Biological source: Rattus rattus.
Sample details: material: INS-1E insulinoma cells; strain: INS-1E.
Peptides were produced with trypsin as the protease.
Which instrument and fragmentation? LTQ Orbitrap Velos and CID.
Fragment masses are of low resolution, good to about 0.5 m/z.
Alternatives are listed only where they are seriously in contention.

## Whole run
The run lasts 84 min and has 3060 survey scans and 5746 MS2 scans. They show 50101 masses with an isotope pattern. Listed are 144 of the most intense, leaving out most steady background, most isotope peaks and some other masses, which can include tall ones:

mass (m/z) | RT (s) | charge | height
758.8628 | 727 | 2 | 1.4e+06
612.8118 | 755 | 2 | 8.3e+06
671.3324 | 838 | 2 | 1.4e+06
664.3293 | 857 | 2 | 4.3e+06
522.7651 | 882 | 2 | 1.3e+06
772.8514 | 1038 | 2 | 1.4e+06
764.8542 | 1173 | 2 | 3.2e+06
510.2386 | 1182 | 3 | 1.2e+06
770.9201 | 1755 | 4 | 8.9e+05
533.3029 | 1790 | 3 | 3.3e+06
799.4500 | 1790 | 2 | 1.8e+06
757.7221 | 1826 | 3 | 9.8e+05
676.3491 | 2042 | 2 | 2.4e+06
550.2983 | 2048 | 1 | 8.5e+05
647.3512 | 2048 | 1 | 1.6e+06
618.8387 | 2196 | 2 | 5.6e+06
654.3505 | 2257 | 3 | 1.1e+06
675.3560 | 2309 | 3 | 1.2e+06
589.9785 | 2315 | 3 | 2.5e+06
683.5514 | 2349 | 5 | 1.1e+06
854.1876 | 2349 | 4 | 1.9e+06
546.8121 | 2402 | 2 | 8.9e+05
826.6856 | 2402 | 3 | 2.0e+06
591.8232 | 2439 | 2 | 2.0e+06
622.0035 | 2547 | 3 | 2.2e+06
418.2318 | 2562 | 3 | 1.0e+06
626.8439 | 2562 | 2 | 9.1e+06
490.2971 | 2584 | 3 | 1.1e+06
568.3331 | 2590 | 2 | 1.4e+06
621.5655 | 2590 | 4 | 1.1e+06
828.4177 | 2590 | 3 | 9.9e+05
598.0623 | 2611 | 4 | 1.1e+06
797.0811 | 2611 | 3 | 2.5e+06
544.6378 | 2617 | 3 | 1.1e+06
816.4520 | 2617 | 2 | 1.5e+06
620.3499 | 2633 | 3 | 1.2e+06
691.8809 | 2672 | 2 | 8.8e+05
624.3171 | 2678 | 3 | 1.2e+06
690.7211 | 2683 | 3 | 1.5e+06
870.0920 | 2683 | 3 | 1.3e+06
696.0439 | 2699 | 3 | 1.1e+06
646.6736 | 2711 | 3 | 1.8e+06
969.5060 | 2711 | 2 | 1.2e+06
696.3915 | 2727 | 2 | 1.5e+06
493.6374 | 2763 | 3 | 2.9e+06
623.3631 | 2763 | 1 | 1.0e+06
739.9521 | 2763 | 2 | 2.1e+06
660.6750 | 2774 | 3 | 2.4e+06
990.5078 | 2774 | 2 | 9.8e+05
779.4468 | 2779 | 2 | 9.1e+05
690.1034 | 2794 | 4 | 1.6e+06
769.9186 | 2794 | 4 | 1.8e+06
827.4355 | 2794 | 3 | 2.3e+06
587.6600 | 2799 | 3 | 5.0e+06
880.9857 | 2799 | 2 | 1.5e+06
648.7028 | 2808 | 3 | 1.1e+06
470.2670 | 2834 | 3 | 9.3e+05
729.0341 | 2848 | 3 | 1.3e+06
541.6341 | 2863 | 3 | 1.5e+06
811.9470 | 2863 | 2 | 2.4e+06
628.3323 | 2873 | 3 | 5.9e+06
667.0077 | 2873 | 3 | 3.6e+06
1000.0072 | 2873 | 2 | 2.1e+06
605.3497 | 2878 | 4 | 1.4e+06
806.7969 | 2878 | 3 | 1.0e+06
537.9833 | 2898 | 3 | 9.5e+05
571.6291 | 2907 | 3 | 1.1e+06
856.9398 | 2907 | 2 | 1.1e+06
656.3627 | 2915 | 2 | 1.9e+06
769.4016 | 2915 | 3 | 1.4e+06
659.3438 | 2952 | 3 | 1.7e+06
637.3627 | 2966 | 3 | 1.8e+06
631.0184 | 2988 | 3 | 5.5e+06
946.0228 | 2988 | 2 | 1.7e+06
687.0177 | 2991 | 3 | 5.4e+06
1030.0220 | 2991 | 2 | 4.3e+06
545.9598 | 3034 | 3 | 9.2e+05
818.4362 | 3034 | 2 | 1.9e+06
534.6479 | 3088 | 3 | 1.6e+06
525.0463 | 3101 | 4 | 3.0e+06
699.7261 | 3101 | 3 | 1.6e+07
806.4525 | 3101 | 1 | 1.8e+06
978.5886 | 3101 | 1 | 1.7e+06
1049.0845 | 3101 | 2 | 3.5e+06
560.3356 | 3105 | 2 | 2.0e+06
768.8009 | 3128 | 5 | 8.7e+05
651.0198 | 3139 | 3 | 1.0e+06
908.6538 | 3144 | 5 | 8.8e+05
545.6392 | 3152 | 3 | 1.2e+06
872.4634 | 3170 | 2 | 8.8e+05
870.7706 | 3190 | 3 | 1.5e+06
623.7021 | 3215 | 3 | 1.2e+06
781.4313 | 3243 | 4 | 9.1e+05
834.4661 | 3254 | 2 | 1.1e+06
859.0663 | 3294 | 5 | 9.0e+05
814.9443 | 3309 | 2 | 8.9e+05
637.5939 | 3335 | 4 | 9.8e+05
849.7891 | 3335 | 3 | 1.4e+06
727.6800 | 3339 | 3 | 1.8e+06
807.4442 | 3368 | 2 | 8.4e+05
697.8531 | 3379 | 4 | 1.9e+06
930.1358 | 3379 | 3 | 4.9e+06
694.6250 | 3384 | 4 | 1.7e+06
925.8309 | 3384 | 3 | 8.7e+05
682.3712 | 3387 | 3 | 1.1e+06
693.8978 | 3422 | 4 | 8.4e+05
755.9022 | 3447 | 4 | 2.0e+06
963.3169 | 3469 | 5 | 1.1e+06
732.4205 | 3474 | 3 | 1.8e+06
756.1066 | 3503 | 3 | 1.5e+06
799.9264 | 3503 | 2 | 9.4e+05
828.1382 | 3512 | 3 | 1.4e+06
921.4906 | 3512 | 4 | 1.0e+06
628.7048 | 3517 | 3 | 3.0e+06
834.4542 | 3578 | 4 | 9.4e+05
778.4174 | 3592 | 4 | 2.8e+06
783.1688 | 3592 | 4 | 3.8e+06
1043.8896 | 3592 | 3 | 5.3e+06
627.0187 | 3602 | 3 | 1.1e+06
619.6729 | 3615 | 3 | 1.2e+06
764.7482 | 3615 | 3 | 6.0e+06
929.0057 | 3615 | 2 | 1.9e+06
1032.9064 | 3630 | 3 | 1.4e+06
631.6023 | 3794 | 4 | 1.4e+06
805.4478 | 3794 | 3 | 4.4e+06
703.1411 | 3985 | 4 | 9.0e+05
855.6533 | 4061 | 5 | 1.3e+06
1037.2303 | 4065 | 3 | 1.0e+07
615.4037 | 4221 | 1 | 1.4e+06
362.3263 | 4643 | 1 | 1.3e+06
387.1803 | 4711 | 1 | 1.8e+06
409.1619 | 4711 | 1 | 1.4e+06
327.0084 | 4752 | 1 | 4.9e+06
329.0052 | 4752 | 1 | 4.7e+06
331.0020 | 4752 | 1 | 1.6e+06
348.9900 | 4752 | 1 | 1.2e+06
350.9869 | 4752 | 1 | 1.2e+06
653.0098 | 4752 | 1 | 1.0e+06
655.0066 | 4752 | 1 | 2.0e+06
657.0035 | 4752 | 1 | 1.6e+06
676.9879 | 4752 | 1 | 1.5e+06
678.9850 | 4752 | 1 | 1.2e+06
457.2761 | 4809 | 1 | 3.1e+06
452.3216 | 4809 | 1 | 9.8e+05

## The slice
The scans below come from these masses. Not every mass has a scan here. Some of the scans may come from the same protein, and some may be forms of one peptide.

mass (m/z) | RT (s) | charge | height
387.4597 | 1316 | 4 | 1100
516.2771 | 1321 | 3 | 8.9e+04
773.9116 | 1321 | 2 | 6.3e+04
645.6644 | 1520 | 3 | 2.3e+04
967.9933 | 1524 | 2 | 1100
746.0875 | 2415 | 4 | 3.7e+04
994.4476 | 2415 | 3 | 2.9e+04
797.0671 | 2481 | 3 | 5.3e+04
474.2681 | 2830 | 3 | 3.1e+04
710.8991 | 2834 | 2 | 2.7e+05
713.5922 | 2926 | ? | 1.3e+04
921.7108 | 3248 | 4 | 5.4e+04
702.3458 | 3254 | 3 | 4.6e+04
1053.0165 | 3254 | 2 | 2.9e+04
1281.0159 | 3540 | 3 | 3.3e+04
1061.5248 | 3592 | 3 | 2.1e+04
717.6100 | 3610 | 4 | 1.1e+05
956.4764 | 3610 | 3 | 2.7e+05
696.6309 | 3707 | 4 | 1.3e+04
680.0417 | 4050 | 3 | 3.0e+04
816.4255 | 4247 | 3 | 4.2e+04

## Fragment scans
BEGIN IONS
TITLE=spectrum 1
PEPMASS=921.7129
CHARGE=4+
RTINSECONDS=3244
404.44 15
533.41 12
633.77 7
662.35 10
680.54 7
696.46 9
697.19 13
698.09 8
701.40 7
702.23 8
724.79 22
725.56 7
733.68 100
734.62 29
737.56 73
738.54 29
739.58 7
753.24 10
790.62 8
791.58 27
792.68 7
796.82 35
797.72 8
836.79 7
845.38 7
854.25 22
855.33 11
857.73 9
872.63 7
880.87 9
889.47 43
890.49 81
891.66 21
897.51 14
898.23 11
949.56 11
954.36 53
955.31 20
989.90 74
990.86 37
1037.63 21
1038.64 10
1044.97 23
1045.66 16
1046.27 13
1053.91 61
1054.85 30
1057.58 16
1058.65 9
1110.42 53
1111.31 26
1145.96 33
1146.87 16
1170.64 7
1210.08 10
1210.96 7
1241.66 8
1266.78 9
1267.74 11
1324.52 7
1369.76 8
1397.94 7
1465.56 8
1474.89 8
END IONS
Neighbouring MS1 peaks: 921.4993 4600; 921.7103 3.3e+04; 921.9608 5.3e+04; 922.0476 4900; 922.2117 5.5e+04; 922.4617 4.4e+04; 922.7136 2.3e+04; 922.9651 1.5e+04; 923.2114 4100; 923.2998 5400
Assignment: (itraq8)-VEEEVM(ox)NDQALQALSDSLGTRQPDPQSHLR - 0.99
Explained peaks: 733.68 (b10 2+), 890.49 (b5), 989.90 (y18 2+ or b15 2+), 737.56 (y6), 1053.91 (y19 2+), 1110.42 (y20 2+), 954.36 (y17 2+), 796.82 (y14 2+), 1145.96 (y21 2+), 738.54 (y6 M+1), 791.58 (b4), 854.25 (y15 2+), 1037.63 (b6), 891.66 (b5 M+1), 404.44 (b1), 897.51 (y16 2+), 533.41 (b2), 949.56 (y8), 1210.08 (y22 2+), 662.35 (b3), 1038.64 (b6 M+1), 753.24 (y13 2+), 696.46 (y12 2+), 1266.78 (b8), 1465.56 (b24-H2O 2+ or b10), 792.68 (b4 M+1), 1324.52 (y24 2+), 872.63 (b5-H2O), 1397.94 (y25 2+)

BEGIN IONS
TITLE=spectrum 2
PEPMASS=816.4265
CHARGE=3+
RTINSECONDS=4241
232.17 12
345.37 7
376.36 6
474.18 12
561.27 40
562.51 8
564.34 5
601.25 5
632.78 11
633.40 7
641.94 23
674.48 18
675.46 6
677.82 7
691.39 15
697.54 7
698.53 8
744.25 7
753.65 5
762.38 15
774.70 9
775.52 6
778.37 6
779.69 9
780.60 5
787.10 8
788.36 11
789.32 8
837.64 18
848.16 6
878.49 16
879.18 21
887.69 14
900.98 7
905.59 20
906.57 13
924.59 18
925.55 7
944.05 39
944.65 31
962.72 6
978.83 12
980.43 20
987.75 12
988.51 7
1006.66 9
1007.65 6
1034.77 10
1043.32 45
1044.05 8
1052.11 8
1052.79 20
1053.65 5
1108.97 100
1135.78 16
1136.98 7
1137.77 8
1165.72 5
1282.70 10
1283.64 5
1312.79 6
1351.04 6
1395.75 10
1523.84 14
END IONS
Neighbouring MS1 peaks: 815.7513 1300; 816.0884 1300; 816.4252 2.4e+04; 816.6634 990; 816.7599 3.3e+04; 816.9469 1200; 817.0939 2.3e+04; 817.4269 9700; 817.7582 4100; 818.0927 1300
Assignment: (itraq8)-ASVETLTEM(ox)LQSYISEIGR - 0.99
Explained peaks: 1108.97 (b17 2+), 1043.32 (b16-H2O 2+), 561.27 (y5), 641.94 (b9 2+), 879.18 (y15 2+), 905.59 (b6), 924.59 (y8), 674.48 (y6), 837.64 (y7), 878.49 (b13-H2O 2+), 1135.78 (b8), 691.39 (b4), 762.38 (b11 2+), 887.69 (b13 2+ or b6-H2O), 1523.84 (b11), 906.57 (b6 M+1), 987.75 (b15 2+), 474.18 (y4), 232.17 (y2), 632.78 (b9-H2O 2+), 1282.70 (b9), 1395.75 (b10), 1006.66 (b7), 698.53 (b10 2+), 1052.11 (b16 2+), 345.37 (y3), 925.55 (y8 M+1), 675.46 (y6 M+1), 1007.65 (b7 M+1), 1312.79 (y11), 376.36 (b1), 753.65 (b11-H2O 2+), 1283.64 (b9 M+1), 1165.72 (y10)

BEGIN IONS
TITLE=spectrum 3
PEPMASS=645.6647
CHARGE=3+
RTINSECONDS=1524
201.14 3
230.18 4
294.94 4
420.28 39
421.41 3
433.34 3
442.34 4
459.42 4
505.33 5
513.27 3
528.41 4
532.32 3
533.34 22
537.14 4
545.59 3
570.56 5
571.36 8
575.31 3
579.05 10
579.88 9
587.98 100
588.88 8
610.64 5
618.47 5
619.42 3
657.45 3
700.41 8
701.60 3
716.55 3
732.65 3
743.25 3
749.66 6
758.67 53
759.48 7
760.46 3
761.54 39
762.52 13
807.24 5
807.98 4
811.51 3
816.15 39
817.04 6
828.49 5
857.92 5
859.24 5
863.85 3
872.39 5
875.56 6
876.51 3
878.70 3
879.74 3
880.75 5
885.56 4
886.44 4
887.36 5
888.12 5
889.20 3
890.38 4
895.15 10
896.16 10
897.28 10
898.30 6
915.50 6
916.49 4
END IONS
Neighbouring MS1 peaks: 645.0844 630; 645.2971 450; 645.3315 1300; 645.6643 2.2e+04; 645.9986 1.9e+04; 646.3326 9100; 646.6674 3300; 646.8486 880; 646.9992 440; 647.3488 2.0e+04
Assignment: (itraq8)-DLLDNQSQEEQRR - 0.98
Explained peaks: 587.98 (y9 2+), 758.67 (y12 2+), 761.54 (b4), 420.28 (b1), 533.34 (b2), 762.52 (b4 M+1), 579.05 (y9-H2O 2+), 875.56 (b5), 618.47 (a3), 505.33 (a2), 459.42 (y3), 421.41 (b1 M+1), 876.51 (b5 M+1)

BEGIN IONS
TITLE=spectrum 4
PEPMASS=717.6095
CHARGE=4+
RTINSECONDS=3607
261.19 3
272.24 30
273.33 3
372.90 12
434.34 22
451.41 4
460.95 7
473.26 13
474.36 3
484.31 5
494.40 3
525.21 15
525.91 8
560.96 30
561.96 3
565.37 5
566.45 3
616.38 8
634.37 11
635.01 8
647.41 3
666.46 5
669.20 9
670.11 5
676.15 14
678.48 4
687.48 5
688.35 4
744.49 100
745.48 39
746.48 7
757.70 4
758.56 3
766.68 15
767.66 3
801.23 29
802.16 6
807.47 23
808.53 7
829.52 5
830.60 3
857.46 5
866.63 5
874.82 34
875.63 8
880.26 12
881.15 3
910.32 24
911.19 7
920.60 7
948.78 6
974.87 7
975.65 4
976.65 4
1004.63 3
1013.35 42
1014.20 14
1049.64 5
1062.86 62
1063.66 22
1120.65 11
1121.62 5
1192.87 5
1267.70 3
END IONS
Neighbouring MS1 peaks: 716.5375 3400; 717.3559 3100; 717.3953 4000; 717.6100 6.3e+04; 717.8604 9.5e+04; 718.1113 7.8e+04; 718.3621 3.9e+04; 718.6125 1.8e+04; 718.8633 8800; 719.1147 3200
Assignment: (itraq8)-EPFELEAFYTNLHEVPYPDPR - 0.99
Explained peaks: 744.49 (y6), 1062.86 (b15 2+), 1013.35 (b14 2+), 745.48 (y6 M+1), 874.82 (y14 2+), 272.24 (y2), 560.96 (b7 2+), 801.23 (y13 2+), 910.32 (y15 2+), 807.47 (b4), 434.34 (b1), 766.68 (b10 2+), 372.90 (y6 2+), 880.26 (b12 2+), 634.37 (b8 2+), 1120.65 (b7), 669.20 (y11 2+), 920.60 (b5), 808.53 (b4 M+1), 948.78 (b13 2+), 1121.62 (b7 M+1), 484.31 (y4), 1192.87 (b17 2+), 1049.64 (b6), 678.48 (b3), 1267.70 (b8), 647.41 (y5)

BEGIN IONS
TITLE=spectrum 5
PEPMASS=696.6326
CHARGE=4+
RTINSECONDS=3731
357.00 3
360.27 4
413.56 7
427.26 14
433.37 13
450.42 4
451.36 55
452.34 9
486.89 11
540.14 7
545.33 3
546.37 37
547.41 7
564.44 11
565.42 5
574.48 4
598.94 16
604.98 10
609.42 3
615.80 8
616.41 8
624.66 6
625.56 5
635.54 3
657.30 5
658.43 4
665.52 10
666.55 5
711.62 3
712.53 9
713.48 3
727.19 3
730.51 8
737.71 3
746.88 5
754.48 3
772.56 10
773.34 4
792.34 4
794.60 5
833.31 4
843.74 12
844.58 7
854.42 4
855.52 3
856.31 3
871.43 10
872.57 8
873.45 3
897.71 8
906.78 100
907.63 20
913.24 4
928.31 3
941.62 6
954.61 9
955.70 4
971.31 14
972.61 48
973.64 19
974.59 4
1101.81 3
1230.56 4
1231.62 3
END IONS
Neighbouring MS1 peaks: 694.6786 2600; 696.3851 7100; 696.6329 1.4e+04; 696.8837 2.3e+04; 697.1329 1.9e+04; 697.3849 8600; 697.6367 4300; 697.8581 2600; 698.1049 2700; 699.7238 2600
Assignment: (itraq8)-QLPSIEPGNM(ox)LQDVFETLK(itraq8) - 0.99
Explained peaks: 906.78 (y13 2+), 451.36 (y1), 972.61 (b6), 546.37 (b2), 973.64 (b6 M+1), 971.31 (y14 2+), 433.37 (b1 or y1-H2O), 564.44 (y2), 486.89 (b6 2+), 665.52 (y3), 772.56 (y10 2+), 954.61 (b6-H2O), 452.34 (y1 M+1), 712.53 (b4-H2O), 897.71 (y13-H2O 2+), 730.51 (b4), 941.62 (y5), 565.42 (y2 M+1), 794.60 (y4), 666.55 (y3 M+1), 955.70 (b6-H2O M+1)

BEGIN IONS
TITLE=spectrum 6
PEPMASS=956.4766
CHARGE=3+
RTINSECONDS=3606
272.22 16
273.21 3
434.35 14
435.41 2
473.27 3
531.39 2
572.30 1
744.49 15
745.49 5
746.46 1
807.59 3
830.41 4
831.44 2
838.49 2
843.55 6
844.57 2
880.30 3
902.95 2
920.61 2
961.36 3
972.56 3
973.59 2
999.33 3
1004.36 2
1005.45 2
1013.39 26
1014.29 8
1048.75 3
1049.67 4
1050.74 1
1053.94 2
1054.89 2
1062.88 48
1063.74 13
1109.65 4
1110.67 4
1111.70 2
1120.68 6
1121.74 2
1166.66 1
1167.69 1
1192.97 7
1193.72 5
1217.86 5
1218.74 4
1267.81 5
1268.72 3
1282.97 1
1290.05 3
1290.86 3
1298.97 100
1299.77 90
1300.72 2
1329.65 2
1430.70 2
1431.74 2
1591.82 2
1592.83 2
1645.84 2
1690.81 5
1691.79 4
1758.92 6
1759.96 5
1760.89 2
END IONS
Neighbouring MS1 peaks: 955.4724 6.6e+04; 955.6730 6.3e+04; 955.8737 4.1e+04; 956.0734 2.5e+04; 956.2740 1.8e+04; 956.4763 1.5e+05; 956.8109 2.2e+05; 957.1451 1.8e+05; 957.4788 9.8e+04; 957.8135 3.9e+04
The same neutral mass as scan 4, in a different charge state and at about the same time. Shared peaks include that scan's b7, b8, b12 2+, b14 2+, b15 2+, b17 2+, y2 and y6.
Assignment: (itraq8)-EPFELEAFYTNLHEVPYPDPR - 0.99
Explained peaks: 1298.97 (b19 2+), 1062.88 (b15 2+), 1013.39 (b14 2+), 272.22 (y2), 744.49 (y6), 434.35 (b1), 1192.97 (b17 2+), 1758.92 (b12), 843.55 (y7), 1120.68 (b7), 745.49 (y6 M+1), 1267.81 (b8), 1759.96 (b12 M+1), 1217.86 (y20 2+), 1049.67 (b6), 1109.65 (y9), 807.59 (b4), 880.30 (b12 2+), 972.56 (y8), 1268.72 (b8 M+1), 1430.70 (b9), 844.57 (y7 M+1), 973.59 (y8 M+1), 1431.74 (b9 M+1), 435.41 (b1 M+1), 1121.74 (b7 M+1), 531.39 (b2), 920.61 (b5), 1050.74 (b6 M+1)

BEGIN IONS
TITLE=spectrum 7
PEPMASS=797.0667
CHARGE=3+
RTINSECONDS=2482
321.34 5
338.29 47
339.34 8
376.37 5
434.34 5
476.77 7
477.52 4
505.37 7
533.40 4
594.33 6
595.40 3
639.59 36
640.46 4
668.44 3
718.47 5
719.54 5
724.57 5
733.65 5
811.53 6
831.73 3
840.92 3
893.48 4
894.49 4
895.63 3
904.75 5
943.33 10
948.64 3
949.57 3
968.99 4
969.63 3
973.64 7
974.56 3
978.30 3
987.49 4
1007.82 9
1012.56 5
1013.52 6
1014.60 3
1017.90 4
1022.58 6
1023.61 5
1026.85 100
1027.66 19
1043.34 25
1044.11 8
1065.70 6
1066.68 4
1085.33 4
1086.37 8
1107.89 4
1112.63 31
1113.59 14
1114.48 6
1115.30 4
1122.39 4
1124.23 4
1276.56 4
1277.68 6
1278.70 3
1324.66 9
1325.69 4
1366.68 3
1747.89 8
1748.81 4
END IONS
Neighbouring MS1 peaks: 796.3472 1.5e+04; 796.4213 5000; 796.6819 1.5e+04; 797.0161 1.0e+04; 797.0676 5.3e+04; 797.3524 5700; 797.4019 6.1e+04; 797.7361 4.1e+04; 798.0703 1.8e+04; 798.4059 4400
Assignment: (itraq8)-AEYQRIPDSTITQEDYR - 0.99
Explained peaks: 1026.85 (b15 2+), 338.29 (y2), 639.59 (b8 2+), 1112.63 (y9), 1113.59 (y9 M+1), 943.33 (y15 2+), 1007.82 (y16 2+), 1324.66 (y11), 505.37 (b2), 811.53 (y6), 1065.70 (b6), 1277.68 (b8), 376.37 (b1), 321.34 (y2-NH3), 724.57 (b10-H2O 2+), 904.75 (b13 2+), 733.65 (b10 2+), 1325.69 (y11 M+1), 968.99 (b14 2+), 533.40 (b6 2+), 1066.68 (b6 M+1), 668.44 (b3), 1278.70 (b8 M+1)

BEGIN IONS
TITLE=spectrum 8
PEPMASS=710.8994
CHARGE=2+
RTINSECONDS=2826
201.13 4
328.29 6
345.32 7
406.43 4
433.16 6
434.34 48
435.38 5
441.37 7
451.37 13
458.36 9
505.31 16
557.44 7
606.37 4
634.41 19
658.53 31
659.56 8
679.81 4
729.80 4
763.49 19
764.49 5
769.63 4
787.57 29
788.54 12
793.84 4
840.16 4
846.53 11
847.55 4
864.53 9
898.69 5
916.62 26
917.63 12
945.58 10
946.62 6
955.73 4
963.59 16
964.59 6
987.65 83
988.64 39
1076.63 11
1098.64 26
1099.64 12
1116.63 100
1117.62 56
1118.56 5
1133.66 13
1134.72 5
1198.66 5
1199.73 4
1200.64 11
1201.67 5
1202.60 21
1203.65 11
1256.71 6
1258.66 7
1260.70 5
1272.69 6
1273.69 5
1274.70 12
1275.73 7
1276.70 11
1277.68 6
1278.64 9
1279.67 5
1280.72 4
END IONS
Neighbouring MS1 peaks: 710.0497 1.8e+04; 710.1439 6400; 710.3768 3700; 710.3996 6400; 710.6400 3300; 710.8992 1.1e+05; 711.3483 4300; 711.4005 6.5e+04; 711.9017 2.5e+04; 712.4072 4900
Assignment: (itraq8)-EAEETVLGLR - 0.99
Explained peaks: 987.65 (y9), 434.34 (b1), 988.64 (y9 M+1), 658.53 (y6), 787.57 (y7), 916.62 (y8), 634.41 (b3), 763.49 (b4), 963.59 (b6), 505.31 (b2), 1133.66 (b8), 917.63 (y8 M+1), 788.54 (y7 M+1), 1076.63 (b7), 846.53 (b5-H2O), 945.58 (b6-H2O), 458.36 (y4), 864.53 (b5), 659.56 (y6 M+1), 345.32 (y3), 557.44 (y5), 441.37 (y4-NH3), 328.29 (y3-NH3), 964.59 (b6 M+1), 946.62 (b6-H2O M+1), 898.69 (y8-H2O), 435.38 (b1 M+1), 1134.72 (b8 M+1), 764.49 (b4 M+1), 606.37 (a3), 769.63 (y7-H2O), 406.43 (a1), 847.55 (b5-H2O M+1)

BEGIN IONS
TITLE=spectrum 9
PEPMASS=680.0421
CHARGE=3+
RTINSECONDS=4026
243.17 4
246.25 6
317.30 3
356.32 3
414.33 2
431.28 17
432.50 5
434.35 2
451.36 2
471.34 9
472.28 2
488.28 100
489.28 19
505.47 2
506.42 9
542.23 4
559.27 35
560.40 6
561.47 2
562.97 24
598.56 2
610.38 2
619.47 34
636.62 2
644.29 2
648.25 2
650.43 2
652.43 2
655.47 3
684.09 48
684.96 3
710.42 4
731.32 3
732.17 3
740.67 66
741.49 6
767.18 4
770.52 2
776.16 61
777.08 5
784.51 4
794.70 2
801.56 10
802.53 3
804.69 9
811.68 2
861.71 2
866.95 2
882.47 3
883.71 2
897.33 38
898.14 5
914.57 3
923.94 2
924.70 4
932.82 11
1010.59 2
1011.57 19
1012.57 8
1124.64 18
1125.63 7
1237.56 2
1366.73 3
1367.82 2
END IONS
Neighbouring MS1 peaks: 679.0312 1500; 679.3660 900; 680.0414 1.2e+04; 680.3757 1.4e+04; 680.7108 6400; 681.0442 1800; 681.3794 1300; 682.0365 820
Assignment: (itraq8)-EYLTAEILELAGNAAR - 0.99
Explained peaks: 488.28 (y5), 740.67 (b10 2+), 776.16 (b11 2+), 684.09 (b9 2+), 897.33 (b14 2+), 559.27 (y6), 619.47 (b8 2+), 562.97 (b7 2+), 1011.57 (b6), 489.28 (y5 M+1), 1124.64 (b7), 431.28 (y4), 932.82 (b15 2+), 801.56 (y8), 506.42 (b6 2+), 471.34 (y5-NH3), 804.69 (b12 2+), 1012.57 (b6 M+1), 1125.63 (b7 M+1), 246.25 (y2), 560.40 (y6 M+1), 542.23 (y6-NH3), 784.51 (y8-NH3), 710.42 (b3), 914.57 (y9), 802.53 (y8 M+1), 1366.73 (b9), 882.47 (b5), 655.47 (y7-NH3), 317.30 (y3), 472.28 (y5-NH3 M+1), 434.35 (b1), 505.47 (y10-H2O 2+), 414.33 (y4-NH3), 861.71 (b13 2+), 1367.82 (b9 M+1)

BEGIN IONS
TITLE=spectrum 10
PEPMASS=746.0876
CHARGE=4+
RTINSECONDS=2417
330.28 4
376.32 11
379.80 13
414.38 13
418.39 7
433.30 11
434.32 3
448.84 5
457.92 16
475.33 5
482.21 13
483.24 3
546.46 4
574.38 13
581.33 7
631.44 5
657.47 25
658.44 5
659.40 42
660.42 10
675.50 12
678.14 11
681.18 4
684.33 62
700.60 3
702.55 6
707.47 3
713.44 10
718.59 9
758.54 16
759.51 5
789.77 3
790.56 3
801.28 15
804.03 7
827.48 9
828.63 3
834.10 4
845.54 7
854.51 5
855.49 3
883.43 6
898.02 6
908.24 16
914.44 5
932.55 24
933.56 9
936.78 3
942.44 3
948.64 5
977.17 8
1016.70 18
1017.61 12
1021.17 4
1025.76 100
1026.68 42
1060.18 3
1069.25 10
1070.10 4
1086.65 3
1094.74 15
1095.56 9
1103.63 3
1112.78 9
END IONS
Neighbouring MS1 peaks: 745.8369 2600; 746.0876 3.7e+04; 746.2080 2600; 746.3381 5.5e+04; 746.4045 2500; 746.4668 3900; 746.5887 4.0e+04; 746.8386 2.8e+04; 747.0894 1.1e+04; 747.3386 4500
Assignment: (itraq8)-AGPEVSSPGTSESRDYDSNC(cam)VFC(cam)R - 0.99
Explained peaks: 1025.76 (y17 2+), 684.33 (y17 3+), 659.40 (b4), 932.55 (b7), 758.54 (b5), 482.21 (y3), 379.80 (b5 2+), 376.32 (b1), 433.30 (b2), 1069.25 (y18 2+), 660.42 (b4 M+1), 1112.78 (y19 2+ or b19-NH3 2+), 827.48 (b6-H2O), 933.56 (b7 M+1), 977.17 (y16 2+), 845.54 (b6), 581.33 (y4), 702.55 (b12 2+), 898.02 (y14 2+), 631.44 (a4), 948.64 (y15 2+), 854.51 (y13 2+), 759.51 (b5 M+1), 789.77 (y12 2+), 434.32 (b2 M+1), 483.24 (y3 M+1), 1086.65 (b9), 828.63 (b6-H2O M+1), 942.44 (y7)

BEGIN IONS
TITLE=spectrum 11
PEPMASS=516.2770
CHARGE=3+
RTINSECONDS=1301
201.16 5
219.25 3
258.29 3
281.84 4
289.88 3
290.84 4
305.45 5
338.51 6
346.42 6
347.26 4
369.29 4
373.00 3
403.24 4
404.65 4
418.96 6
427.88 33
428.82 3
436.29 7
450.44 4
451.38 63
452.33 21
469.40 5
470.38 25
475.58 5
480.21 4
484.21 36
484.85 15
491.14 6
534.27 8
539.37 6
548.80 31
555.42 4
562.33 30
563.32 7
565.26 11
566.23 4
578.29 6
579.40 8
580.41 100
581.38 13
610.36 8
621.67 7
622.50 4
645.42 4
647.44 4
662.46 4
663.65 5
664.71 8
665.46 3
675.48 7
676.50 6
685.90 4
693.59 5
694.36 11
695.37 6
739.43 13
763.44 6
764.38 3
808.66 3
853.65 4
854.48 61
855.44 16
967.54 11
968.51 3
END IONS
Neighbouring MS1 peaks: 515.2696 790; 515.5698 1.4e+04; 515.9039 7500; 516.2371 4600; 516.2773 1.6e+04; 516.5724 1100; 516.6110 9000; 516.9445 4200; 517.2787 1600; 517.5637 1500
Assignment: (itraq8)-M(ox)SAEDIEK(itraq8) - 0.99
Explained peaks: 580.41 (y2), 451.38 (y1), 854.48 (b5), 484.21 (b6 2+), 427.88 (b5 2+), 562.33 (y2-H2O), 855.44 (b5 M+1), 739.43 (b4), 581.38 (y2 M+1), 967.54 (b6), 610.36 (b3), 675.48 (y3-H2O), 563.32 (y2-H2O M+1), 539.37 (b2), 469.40 (y5 2+), 693.59 (y3), 968.51 (b6 M+1), 808.66 (y4)

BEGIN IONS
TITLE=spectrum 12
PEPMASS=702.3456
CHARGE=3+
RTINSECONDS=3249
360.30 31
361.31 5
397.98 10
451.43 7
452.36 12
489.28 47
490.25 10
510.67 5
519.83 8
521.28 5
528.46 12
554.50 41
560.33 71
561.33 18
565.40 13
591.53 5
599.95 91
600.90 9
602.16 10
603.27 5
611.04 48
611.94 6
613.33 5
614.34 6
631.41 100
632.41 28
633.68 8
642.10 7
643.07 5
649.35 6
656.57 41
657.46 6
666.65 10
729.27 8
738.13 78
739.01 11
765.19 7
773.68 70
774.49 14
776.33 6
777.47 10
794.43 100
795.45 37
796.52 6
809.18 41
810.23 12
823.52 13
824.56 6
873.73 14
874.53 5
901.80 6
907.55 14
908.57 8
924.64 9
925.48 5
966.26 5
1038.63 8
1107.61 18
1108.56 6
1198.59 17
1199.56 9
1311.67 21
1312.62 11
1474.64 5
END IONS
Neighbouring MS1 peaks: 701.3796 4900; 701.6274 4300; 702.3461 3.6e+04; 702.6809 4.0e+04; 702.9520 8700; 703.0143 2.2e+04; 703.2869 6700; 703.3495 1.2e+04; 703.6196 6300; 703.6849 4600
Assignment: (itraq8)-FLEETNC(cam)LYAAEGQR - 0.99
Explained peaks: 794.43 (y7), 631.41 (y6), 599.95 (b7 2+), 738.13 (b9 2+), 560.33 (y5), 773.68 (b10 2+), 489.28 (y4), 809.18 (b11 2+), 656.57 (b8 2+), 795.45 (y7 M+1), 360.30 (y3), 632.41 (y6 M+1), 1311.67 (b8), 561.33 (y5 M+1), 1198.59 (b7), 873.73 (b12 2+), 907.55 (y8), 565.40 (b2), 823.52 (b4), 452.36 (b1), 1312.62 (b8 M+1), 490.25 (y4 M+1), 397.98 (y7 2+), 924.64 (b5), 1199.56 (b7 M+1), 1038.63 (b6), 519.83 (b6 2+), 908.57 (y8 M+1), 642.10 (y11 2+), 614.34 (y6-NH3), 776.33 (y7-H2O), 824.56 (b4 M+1), 966.26 (b14 2+), 925.48 (b5 M+1), 361.31 (y3 M+1), 1474.64 (b9), 613.33 (y6-H2O)

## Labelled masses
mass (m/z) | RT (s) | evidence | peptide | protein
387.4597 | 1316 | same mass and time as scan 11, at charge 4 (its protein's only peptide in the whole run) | (itraq8)-M(ox)SAEDIEK(itraq8) | Mcts1 (rests on one peptide)
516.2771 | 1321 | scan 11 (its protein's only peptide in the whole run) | (itraq8)-M(ox)SAEDIEK(itraq8) | Mcts1 (rests on one peptide)
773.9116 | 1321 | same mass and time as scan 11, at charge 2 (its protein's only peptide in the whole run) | (itraq8)-M(ox)SAEDIEK(itraq8) | Mcts1 (rests on one peptide)
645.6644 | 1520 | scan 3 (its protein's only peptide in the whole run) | (itraq8)-DLLDNQSQEEQRR | Eif4g3 (rests on one peptide)
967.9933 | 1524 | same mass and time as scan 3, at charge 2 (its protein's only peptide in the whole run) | (itraq8)-DLLDNQSQEEQRR | Eif4g3 (rests on one peptide)
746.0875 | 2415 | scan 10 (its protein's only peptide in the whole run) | (itraq8)-AGPEVSSPGTSESRDYDSNC(cam)VFC(cam)R | Hint3 (rests on one peptide)
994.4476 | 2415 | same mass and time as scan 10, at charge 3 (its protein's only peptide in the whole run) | (itraq8)-AGPEVSSPGTSESRDYDSNC(cam)VFC(cam)R | Hint3 (rests on one peptide)
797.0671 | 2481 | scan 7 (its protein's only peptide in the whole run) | (itraq8)-AEYQRIPDSTITQEDYR | Pkdcc (rests on one peptide)
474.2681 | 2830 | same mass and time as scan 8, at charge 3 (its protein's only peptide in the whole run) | (itraq8)-EAEETVLGLR | Golga4 (rests on one peptide)
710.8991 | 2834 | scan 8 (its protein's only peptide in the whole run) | (itraq8)-EAEETVLGLR | Golga4 (rests on one peptide)
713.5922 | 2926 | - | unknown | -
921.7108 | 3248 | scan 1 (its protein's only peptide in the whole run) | (itraq8)-VEEEVM(ox)NDQALQALSDSLGTRQPDPQSHLR | Cast (rests on one peptide)
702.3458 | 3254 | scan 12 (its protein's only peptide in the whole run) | (itraq8)-FLEETNC(cam)LYAAEGQR | a variant or close relative of Cul4b (rests on one peptide)
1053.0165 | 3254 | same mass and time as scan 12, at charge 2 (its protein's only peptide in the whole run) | (itraq8)-FLEETNC(cam)LYAAEGQR | a variant or close relative of Cul4b (rests on one peptide)
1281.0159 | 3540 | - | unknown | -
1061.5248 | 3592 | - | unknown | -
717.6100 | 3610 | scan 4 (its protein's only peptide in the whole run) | (itraq8)-EPFELEAFYTNLHEVPYPDPR | Hspa4l (rests on one peptide)
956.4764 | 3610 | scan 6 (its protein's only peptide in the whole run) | (itraq8)-EPFELEAFYTNLHEVPYPDPR | Hspa4l (rests on one peptide)
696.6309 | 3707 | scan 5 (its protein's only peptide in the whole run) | (itraq8)-QLPSIEPGNM(ox)LQDVFETLK(itraq8) | Helb (rests on one peptide)
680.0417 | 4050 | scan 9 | (itraq8)-EYLTAEILELAGNAAR | Macroh2a1 (or a close relative)
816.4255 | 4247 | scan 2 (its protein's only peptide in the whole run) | (itraq8)-ASVETLTEM(ox)LQSYISEIGR | Taf8 (rests on one peptide)